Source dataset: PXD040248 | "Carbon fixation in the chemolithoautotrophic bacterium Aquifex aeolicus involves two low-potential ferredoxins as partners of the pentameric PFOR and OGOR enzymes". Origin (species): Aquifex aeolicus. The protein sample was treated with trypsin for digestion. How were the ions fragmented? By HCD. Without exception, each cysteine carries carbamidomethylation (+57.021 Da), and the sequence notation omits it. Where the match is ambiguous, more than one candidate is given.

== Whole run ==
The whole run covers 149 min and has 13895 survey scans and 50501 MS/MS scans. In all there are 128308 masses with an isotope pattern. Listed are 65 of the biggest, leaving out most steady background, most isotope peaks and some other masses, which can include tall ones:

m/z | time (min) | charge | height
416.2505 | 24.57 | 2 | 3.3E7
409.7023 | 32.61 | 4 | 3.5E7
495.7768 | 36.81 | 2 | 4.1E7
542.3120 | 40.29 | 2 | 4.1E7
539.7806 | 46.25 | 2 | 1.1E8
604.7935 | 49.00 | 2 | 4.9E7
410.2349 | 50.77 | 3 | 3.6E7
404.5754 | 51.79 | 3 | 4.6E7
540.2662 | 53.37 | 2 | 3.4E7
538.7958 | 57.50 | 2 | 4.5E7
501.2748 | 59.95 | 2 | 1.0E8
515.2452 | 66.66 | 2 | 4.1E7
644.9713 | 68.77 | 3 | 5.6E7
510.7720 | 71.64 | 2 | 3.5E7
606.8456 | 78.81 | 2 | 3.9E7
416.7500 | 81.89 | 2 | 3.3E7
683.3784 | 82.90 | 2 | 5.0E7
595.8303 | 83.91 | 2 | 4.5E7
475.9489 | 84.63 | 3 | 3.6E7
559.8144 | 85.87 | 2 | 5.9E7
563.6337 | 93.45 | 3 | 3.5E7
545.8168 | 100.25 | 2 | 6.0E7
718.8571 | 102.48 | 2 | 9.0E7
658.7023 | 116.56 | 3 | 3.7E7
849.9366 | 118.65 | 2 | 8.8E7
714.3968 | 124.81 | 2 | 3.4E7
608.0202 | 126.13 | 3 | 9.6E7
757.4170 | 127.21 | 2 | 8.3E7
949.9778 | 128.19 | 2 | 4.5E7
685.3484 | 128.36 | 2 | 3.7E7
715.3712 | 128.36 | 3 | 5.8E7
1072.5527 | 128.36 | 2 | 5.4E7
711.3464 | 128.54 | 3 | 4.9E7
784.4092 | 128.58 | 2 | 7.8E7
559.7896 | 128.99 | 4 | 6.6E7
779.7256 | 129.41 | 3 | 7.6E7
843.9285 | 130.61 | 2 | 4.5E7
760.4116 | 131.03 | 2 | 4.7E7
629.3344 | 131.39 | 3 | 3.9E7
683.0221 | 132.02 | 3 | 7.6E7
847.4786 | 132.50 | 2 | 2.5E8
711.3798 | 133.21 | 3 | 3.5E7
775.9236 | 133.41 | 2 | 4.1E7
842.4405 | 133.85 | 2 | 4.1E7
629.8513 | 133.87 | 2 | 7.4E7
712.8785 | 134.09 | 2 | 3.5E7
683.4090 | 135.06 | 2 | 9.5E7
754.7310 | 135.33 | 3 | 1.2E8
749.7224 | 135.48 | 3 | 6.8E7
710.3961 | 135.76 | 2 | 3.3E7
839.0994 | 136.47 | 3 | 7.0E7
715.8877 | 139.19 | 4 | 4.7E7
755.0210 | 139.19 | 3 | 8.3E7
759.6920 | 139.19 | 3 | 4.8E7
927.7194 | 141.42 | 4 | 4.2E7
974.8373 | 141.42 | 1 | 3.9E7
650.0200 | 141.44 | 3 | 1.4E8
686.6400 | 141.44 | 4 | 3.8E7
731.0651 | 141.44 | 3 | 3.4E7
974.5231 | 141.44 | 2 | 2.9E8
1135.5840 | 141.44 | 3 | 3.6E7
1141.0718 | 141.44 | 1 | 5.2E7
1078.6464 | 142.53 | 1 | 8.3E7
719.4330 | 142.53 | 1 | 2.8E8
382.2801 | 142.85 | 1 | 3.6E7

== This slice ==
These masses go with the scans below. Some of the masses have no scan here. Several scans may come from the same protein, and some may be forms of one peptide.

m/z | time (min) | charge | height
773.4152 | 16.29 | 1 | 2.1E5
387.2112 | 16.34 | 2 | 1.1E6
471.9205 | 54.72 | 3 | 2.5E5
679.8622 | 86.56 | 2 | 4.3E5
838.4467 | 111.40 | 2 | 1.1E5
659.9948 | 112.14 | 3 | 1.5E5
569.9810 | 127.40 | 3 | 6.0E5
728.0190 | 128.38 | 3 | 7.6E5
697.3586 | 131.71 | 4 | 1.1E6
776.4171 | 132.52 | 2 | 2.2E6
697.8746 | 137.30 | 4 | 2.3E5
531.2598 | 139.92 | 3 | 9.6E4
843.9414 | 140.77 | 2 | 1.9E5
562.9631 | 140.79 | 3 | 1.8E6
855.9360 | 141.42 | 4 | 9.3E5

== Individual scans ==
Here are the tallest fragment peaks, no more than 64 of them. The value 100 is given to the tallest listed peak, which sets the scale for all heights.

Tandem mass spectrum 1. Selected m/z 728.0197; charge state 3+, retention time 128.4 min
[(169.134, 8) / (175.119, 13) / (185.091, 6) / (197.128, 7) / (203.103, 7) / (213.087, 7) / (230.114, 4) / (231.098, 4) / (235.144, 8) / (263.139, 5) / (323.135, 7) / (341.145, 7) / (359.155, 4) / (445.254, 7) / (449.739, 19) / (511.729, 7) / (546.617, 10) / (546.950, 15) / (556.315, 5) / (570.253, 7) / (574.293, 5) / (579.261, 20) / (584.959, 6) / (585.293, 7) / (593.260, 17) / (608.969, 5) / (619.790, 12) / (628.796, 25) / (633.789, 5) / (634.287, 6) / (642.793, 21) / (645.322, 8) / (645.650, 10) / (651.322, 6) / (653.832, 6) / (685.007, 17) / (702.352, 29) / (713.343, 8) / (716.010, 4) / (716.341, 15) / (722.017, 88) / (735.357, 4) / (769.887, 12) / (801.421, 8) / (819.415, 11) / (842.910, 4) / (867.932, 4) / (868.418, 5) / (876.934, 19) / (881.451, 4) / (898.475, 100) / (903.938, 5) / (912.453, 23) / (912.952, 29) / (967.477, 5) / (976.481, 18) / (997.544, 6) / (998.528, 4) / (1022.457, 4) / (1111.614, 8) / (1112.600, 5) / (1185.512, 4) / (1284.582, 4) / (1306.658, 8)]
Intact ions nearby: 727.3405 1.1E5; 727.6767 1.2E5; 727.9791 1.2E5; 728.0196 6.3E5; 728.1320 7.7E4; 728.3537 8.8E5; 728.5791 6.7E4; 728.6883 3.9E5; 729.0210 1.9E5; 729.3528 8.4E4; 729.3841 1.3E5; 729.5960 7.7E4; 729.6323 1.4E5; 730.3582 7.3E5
Candidate: no peptide assigned

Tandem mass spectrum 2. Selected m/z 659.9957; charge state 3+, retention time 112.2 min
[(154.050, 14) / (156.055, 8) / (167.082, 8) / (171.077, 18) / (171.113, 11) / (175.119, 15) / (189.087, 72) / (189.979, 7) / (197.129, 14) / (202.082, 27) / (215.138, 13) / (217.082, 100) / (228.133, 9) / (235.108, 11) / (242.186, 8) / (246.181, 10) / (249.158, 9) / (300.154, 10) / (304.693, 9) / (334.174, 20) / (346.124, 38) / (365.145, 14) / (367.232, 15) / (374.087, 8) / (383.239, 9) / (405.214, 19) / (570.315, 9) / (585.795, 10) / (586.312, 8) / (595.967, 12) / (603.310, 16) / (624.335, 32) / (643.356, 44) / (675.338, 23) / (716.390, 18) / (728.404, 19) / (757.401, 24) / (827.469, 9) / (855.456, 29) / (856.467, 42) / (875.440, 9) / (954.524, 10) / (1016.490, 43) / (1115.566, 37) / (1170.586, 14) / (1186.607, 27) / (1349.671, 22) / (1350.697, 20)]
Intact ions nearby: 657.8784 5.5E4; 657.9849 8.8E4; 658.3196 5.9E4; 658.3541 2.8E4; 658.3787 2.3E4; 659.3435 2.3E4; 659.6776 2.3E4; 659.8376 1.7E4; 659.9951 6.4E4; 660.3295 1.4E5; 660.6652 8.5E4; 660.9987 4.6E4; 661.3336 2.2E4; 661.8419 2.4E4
Candidate: SEELGIYAVCVNPYHVK
Reliability: confident, 99%
Alternative assignments: nothing close
Source protein: Deoxyribose-phosphate aldolase (deoC, O66540)
Fragment annotation:
171.113: int(LG)
189.087: a2
217.082: b2
235.108: int(YA)
246.181: y2
300.154: int(ELG)
334.174: int(GIY)
346.124: b3
383.239: y3
405.214: int(GIYA)
643.356: y5
675.338: y11++
757.401: y6
856.467: y7
1016.490: y8
1115.566: y9
1186.607: y10
1349.671: y11

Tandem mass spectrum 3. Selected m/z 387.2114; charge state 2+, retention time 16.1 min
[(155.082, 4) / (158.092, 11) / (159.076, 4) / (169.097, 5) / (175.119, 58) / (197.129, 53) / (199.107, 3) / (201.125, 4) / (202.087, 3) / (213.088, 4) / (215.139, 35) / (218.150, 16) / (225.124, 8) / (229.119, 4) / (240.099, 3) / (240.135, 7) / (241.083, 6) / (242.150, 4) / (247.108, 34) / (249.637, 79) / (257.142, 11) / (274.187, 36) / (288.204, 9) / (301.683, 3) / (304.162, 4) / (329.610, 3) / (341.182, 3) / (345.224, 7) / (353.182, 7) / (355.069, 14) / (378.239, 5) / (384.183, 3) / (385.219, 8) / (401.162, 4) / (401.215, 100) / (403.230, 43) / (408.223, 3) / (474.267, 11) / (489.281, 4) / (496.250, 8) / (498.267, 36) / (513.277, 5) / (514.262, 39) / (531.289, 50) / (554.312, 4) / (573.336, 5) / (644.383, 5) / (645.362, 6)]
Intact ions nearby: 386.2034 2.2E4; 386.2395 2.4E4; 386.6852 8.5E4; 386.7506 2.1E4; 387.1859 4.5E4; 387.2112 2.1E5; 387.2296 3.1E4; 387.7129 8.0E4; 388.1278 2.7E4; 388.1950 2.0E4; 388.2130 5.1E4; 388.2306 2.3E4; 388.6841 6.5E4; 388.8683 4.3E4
Candidate: EIEGAVR
Reliability: fairly confident, 85%
Alternative assignments: nothing close
Source protein: Chromosomal replication initiator protein DnaA (dnaA, A0A7C5Q495)
Fragment annotation:
158.092: y1-NH3
175.119: y1
215.139: a2
225.124: b2-H2O
257.142: y5-H2O++
274.187: y2
345.224: y3
385.219: y4-NH3
513.277: y5-H2O
514.262: y5-NH3
531.289: y5

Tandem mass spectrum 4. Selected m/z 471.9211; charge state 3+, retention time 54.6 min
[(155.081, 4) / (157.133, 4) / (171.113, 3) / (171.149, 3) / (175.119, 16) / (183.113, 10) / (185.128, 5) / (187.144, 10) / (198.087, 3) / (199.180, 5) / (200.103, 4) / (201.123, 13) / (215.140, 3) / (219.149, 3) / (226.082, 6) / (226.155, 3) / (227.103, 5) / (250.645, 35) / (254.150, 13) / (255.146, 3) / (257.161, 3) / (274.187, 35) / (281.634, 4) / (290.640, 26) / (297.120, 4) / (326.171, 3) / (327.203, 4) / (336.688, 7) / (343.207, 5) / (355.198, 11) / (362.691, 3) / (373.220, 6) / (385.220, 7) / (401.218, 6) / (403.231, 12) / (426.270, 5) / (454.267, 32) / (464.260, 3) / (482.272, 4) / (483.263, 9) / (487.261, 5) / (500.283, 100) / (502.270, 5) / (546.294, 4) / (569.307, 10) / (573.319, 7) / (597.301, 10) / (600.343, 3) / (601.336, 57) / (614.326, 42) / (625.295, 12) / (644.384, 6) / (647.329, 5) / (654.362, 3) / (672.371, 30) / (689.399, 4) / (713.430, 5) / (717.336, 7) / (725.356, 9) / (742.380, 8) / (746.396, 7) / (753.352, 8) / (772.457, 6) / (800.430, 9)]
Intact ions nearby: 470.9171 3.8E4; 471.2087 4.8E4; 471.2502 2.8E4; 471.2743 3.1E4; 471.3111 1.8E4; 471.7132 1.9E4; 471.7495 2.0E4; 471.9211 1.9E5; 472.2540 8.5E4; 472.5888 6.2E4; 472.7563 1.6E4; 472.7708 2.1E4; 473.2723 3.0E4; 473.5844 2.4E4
Candidate: VMTAVVAQNPEVR
Reliability: leaning, 70%
Alternative assignments: nothing close
Fragment annotation:
171.113: int(AV)
175.119: y1
200.103: int(AQ)
227.103: int(PE)
250.645: y4++
257.161: y2-NH3
274.187: y2
326.171: int(PEV)
362.691: y6-H2O++
385.220: y3-H2O
403.231: y3
482.272: y4-H2O
483.263: y4-NH3
500.283: y4
502.270: b5
597.301: y5-NH3
601.336: b6
614.326: y5
644.384: a7
654.362: b7-H2O
672.371: b7
725.356: y6-NH3
742.380: y6
800.430: b8

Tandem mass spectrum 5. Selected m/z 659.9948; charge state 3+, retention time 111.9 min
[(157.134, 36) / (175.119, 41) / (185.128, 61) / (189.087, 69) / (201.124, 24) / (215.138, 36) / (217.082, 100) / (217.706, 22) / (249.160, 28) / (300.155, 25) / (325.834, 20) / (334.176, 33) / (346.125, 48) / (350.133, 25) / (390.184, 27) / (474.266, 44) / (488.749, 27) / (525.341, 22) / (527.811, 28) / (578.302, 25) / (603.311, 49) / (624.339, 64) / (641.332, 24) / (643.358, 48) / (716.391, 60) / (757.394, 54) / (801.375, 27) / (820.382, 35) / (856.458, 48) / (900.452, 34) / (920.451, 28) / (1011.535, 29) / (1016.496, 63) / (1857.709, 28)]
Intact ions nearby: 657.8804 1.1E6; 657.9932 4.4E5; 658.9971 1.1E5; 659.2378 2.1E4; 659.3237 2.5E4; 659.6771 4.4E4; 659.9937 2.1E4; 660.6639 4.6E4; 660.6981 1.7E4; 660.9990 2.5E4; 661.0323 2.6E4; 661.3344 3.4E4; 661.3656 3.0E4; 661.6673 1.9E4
Same precursor as scan 2 and at about the same time. The peaks in common include that scan's b2, b3, y5, y6, y7 and y8.
Candidate: SEELGIYAVCVNPYHVK
Reliability: fairly confident, 90%
Alternative assignments: nothing close
Source protein: Deoxyribose-phosphate aldolase (deoC, O66540)
Fragment annotation:
189.087: a2
217.082: b2
300.155: int(ELG)
334.176: int(GIY)
346.125: b3
643.358: y5
757.394: y6
856.458: y7
1016.496: y8

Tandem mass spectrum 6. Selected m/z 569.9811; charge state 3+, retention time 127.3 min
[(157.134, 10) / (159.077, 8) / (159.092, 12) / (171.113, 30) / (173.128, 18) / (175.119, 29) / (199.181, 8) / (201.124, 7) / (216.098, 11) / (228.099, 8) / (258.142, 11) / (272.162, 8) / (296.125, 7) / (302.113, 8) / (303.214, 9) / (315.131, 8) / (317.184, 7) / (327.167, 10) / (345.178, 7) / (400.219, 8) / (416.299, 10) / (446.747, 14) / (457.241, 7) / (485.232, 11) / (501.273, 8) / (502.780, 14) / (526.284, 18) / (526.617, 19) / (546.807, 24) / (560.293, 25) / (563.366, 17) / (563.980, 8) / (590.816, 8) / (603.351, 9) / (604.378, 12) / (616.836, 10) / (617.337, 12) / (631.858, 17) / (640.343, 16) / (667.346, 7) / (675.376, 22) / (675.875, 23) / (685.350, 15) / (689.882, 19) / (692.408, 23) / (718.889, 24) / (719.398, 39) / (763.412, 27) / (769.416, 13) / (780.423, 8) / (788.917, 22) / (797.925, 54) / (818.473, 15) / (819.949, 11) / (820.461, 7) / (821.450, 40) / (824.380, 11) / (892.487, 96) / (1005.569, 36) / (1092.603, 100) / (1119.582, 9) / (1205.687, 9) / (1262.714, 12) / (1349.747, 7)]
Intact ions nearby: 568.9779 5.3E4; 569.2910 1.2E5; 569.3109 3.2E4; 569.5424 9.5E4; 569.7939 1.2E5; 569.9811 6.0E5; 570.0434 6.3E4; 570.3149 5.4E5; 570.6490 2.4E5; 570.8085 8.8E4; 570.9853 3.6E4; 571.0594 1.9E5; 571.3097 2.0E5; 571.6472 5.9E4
Candidate: IGTSSGISIAEEFLKR
Reliability: confident, 99%
Alternative assignments: nothing close
Source protein: Deoxyribose-phosphate aldolase (deoC, O66540)
Fragment annotation:
159.077: int(GT)
171.113: b2
173.128: int(IS-CO)
175.119: y1
201.124: int(IS)
272.162: b3
303.214: y2
345.178: int(SSGI)
416.299: y3
446.747: y7++
485.232: b6-H2O
546.807: y9++
563.366: y4
563.980: precursor-H2O+++
603.351: y10++
631.858: y11++
675.376: y12++
675.875: y12++ M+1
685.350: b8-H2O
692.408: y5
718.889: y13++
769.416: y14++
788.917: y15-H2O++
797.925: y15++
821.450: y6
892.487: y7
1005.569: y8
1092.603: y9
1205.687: y10
1262.714: y11
1349.747: y12

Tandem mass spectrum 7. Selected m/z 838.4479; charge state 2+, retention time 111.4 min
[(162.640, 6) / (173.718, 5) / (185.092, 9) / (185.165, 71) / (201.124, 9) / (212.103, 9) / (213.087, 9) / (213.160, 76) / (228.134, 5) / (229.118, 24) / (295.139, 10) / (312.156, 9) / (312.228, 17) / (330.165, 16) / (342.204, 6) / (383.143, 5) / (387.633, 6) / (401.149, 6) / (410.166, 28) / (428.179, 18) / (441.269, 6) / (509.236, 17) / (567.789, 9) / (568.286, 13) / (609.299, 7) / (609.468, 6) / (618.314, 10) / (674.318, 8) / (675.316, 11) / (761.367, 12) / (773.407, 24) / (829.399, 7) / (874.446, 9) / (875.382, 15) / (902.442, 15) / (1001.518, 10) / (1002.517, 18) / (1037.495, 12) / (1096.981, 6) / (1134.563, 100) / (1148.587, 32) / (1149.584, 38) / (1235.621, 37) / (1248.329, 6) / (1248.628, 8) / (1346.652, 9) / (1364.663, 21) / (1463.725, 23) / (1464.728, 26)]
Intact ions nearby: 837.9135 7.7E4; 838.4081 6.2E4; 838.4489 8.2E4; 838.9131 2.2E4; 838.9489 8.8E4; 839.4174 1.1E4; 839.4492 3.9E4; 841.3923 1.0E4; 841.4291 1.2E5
Candidate: VIVETPYLNEEEIK
Reliability: fairly confident, 90%
Alternative assignments: nothing close
Source protein: Deoxyribose-phosphate aldolase (deoC, O66540)
Fragment annotation:
185.165: a2
201.124: int(VE-CO)
213.160: b2
228.134: int(LN)
229.118: int(VE)
312.156: int(VET-H2O)
312.228: b3
330.165: int(VET)
342.204: int(IVE)
441.269: b4
567.789: y9++
568.286: y9++ M+1
609.299: y10-H2O++
618.314: y10++
674.318: y11-NH3++
761.367: y6
874.446: y7
1037.495: y8
1134.563: y9
1235.621: y10
1346.652: y11-H2O
1364.663: y11
1463.725: y12
1464.728: y12 M+1
Another precursor seems to contribute: DPNTVFVEGPEETLK, charge 2, m/z 837.91; its peaks: b2 213.087, b4 428.179, y7 773.407, y8 902.442, y9 1001.518, y10 1148.587

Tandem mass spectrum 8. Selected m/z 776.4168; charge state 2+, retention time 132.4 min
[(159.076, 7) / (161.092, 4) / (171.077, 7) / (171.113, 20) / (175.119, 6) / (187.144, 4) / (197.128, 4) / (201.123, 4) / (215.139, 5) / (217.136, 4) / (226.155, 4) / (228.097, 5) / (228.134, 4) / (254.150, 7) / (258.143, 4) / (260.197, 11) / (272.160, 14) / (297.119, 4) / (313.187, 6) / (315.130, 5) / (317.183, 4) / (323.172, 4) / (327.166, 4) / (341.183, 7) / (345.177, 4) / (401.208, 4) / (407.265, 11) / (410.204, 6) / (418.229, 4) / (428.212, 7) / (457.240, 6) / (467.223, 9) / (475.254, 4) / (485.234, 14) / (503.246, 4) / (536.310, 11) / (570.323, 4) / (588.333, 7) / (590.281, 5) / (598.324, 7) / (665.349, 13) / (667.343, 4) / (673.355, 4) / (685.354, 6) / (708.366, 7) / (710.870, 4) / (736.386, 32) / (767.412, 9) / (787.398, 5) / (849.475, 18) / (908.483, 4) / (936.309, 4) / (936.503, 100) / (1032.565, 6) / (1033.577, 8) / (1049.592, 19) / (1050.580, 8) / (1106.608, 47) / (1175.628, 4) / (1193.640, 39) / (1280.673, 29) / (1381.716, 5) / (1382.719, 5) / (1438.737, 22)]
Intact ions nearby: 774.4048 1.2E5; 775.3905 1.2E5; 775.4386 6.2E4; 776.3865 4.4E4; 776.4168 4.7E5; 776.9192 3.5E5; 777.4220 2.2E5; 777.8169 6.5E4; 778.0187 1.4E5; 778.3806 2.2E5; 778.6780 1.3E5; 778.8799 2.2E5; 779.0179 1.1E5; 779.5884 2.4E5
Relative to scan 6, this peptide measures about 156.10 Da lighter. The peaks in common include scan 6's b2 and b3. Moved by the same mass: that scan's y3 to 260.197 (y2 here), y4 to 407.265 (y3 here), y5 to 536.310 (y4 here), y6 to 665.349 (y5 here), y7 to 736.386 (y6 here).
Candidate: IGTSSGISIAEEFLK
Reliability: confident, 99%
Alternative assignments: nothing close
Source protein: Deoxyribose-phosphate aldolase (deoC, O66540)
Fragment annotation:
159.076: int(GT)
171.113: b2
201.123: int(IS)
254.150: b3-H2O
258.143: int(SGI)
260.197: y2
272.160: b3
341.183: b4-H2O
345.177: int(SSGI)
407.265: y3
428.212: b5-H2O
475.254: a6
485.234: b6-H2O
503.246: b6
536.310: y4
598.324: b7-H2O
665.349: y5
685.354: b8-H2O
710.870: y14-H2O++
736.386: y6
767.412: precursor-H2O++
849.475: y7
936.503: y8
1032.565: y9-NH3
1033.577: y9-NH3 M+1
1049.592: y9
1106.608: y10
1175.628: y11-H2O
1193.640: y11
1280.673: y12
1381.716: y13
1382.719: y13 M+1
1438.737: y14

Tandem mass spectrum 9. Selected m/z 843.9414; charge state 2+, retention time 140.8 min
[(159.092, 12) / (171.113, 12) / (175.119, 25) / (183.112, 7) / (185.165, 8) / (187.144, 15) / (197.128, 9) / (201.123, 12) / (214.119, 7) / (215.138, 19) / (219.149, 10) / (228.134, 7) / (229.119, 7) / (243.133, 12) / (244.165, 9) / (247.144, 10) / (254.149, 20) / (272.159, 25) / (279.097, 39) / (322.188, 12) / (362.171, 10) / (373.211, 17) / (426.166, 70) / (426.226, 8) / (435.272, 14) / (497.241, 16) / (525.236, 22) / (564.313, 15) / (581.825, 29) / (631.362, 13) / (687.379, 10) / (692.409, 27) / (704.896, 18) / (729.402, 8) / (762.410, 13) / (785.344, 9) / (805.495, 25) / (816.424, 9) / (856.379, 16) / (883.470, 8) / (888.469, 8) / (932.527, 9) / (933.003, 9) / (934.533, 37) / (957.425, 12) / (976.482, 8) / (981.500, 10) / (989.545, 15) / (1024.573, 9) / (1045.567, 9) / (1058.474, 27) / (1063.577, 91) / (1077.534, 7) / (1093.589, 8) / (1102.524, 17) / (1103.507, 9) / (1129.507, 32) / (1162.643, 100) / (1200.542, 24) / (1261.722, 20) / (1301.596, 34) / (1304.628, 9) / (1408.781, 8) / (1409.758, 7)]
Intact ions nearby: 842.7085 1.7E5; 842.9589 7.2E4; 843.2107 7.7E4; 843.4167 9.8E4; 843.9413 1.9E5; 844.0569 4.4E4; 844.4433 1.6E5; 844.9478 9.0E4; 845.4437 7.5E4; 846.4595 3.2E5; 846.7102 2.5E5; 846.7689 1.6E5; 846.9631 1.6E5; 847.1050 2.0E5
Candidate: YDFVVEELKEIFR
Reliability: confident, 99%
Alternative assignments: nothing close
Source protein: Deoxyribose-phosphate aldolase (deoC, O66540)
Fragment annotation:
175.119: y1
201.123: int(VE-CO)
215.138: int(EL-CO)
219.149: int(FV-CO)
229.119: int(VE)
243.133: int(EL)
247.144: int(FV)
279.097: b2
322.188: y2
362.171: int(DFV)
426.166: b3
435.272: y3
497.241: a4
525.236: b4
564.313: y4
581.825: y9++
631.362: y10++
692.409: y5
704.896: y11++
762.410: y12++
805.495: y6
934.533: y7
1045.567: y8-H2O
1063.577: y8
1162.643: y9
1261.722: y10
1408.781: y11

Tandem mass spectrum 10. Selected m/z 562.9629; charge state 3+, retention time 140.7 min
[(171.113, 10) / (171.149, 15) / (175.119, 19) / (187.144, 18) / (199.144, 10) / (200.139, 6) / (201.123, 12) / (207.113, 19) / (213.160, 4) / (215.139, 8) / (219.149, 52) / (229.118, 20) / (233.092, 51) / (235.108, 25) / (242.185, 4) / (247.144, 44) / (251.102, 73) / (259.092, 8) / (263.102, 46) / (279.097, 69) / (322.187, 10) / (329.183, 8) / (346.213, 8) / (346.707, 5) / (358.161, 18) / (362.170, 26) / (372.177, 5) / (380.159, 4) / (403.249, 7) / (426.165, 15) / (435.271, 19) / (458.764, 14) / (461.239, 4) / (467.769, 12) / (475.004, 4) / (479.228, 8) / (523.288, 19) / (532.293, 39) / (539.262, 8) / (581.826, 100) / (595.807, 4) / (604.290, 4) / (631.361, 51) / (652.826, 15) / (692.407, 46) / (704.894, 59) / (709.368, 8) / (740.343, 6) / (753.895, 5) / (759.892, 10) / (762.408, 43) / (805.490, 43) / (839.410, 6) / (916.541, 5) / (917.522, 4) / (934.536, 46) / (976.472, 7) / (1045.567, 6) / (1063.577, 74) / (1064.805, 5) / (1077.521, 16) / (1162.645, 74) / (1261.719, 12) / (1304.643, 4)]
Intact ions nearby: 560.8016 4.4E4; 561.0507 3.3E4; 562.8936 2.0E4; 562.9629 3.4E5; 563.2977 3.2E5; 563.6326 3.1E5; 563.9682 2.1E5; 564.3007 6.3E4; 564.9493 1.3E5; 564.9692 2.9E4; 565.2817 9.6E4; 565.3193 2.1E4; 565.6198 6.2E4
Same neutral mass as scan 9, at another charge and at about the same time. Shared peaks include scan 9's y7, y8, y9, y9++, y10, y10++, y11++ and y12++.
Candidate: YDFVVEELKEIFR
Reliability: confident, 99%
Alternative assignments: nothing close
Source protein: Deoxyribose-phosphate aldolase (deoC, O66540)
Fragment annotation:
171.149: int(VV-CO)
175.119: y1
199.144: int(VV)
201.123: int(VE-CO)
219.149: int(FV-CO)
229.118: int(VE)
235.108: int(DF-CO)
242.185: int(LK)
247.144: int(FV)
251.102: a2
259.092: int(EE)
263.102: int(DF)
279.097: b2
322.187: y2
346.213: int(FVV)
346.707: y5++
358.161: int(VEE)
362.170: int(DFV)
372.177: int(EEL)
403.249: y6++
426.165: b3
435.271: y3
458.764: y7-H2O++
461.239: int(DFVV)
467.769: y7++
523.288: y8-H2O++
532.293: y8++
581.826: y9++
631.361: y10++
692.407: y5
704.894: y11++
753.895: y12-NH3++
762.408: y12++
805.490: y6
934.536: y7
1045.567: y8-H2O
1063.577: y8
1162.645: y9
1261.719: y10
Another precursor seems to contribute: GITINITHVEYETAK, charge 3, m/z 563.63; its peaks: b2 171.113, y6 740.343, y7 839.410, y8 976.472, y9 1077.521, y11 1304.643

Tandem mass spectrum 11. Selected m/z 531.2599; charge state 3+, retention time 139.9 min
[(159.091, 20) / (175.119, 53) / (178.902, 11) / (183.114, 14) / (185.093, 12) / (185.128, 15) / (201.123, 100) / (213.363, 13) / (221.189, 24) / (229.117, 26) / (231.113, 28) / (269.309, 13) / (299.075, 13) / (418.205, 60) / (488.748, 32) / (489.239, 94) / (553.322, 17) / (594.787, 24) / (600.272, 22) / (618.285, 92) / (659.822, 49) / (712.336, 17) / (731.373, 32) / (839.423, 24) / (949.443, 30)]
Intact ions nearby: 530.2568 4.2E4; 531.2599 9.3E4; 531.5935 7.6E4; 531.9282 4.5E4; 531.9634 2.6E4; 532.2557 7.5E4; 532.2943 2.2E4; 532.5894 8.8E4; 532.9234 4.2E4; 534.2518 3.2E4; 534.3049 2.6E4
Candidate: DLETAISMIEAGADR
Reliability: confident, 99%
Alternative assignments: nothing close
Source protein: Deoxyribose-phosphate aldolase (deoC, O66540)
Fragment annotation:
175.119: y1
185.128: int(AI)
201.123: a2
229.117: b2
418.205: y4
489.239: y5
600.272: y6-H2O
618.285: y6
731.373: y7
949.443: y9

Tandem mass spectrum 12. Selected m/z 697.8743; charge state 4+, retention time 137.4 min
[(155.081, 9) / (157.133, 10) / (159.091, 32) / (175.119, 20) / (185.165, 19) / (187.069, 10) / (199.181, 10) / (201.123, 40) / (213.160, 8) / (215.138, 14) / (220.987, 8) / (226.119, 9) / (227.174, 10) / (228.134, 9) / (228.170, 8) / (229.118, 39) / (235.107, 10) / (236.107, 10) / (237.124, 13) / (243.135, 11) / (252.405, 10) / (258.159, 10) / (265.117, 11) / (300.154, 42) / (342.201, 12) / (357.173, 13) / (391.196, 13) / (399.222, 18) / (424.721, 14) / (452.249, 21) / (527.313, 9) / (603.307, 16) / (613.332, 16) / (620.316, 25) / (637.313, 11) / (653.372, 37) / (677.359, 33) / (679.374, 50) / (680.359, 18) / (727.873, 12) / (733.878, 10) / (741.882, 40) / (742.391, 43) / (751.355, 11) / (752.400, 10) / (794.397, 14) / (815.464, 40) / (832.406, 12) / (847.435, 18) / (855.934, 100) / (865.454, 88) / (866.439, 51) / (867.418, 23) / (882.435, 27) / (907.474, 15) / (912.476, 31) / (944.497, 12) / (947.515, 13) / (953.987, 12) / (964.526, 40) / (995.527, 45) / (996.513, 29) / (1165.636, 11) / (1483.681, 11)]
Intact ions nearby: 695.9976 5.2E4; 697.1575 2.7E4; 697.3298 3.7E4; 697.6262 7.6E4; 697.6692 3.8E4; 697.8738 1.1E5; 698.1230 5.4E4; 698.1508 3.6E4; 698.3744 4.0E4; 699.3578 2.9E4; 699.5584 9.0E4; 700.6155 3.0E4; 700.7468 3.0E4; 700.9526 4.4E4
Candidate: VKEAVEAVRDGAQELDIVWNLSAFK selected as M+1
Reliability: fairly confident, 90%
Alternative assignments: nothing close
Source protein: Deoxyribose-phosphate aldolase (deoC, O66540)
Fragment annotation:
159.091: imm(W)
228.170: b2
300.154: int(EAV)
342.201: int(LDI)
399.222: int(VEAV)
424.721: y7-NH3++
452.249: y4
527.313: b5
613.332: b12++
677.359: b13++
679.374: y6
741.882: b14++
847.435: y7-H2O
855.934: b16++
865.454: y7
912.476: b17++
964.526: y8

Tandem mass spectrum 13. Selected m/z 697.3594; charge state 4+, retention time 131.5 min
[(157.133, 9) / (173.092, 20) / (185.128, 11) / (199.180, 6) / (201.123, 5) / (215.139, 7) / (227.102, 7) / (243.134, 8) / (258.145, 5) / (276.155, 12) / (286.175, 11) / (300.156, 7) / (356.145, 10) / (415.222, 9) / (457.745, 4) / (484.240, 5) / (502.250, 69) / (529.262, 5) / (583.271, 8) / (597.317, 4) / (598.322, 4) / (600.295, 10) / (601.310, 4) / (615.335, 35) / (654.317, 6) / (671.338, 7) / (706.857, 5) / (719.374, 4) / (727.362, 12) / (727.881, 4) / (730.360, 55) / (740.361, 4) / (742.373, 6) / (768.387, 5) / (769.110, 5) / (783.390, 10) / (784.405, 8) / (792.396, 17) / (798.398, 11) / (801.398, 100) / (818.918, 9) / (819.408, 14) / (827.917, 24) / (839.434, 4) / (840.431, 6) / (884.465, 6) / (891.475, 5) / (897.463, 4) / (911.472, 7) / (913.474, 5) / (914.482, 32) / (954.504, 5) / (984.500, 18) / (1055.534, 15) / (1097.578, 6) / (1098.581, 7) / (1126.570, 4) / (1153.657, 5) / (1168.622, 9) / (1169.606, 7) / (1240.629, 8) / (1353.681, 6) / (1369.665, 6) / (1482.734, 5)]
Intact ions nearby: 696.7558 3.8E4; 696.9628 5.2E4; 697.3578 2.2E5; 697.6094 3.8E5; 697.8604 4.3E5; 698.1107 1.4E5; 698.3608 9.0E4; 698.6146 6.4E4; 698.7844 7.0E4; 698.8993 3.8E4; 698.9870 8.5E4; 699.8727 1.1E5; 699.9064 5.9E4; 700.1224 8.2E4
Candidate: unassigned

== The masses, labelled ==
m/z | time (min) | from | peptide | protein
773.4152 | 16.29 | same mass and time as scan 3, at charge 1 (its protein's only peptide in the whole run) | EIEGAVR | dnaA (rests on one peptide)
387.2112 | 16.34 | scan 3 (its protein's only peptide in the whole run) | EIEGAVR | dnaA (rests on one peptide)
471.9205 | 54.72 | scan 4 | VMTAVVAQNPEVR (uncertain) | -
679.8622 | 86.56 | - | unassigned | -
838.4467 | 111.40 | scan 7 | VIVETPYLNEEEIK | deoC
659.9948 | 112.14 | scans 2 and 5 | SEELGIYAVCVNPYHVK | deoC
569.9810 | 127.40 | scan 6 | IGTSSGISIAEEFLKR | deoC
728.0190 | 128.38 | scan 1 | unassigned | -
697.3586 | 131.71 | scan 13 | unassigned | -
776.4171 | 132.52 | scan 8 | IGTSSGISIAEEFLK | deoC
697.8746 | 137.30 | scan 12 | VKEAVEAVRDGAQELDIVWNLSAFK selected as M+1 | deoC
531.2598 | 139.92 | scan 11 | DLETAISMIEAGADR | deoC
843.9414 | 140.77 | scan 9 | YDFVVEELKEIFR | deoC
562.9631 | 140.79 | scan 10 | YDFVVEELKEIFR | deoC
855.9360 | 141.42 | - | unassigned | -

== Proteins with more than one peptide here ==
- Scans 2, 5, 6, 7, 8, 9, 10, 11 and 12: 7 peptides of Deoxyribose-phosphate aldolase (deoC, O66540). These scans cover residues 29-45, 73-97, 101-113, 122-135 and 186-216 of its 219 residues.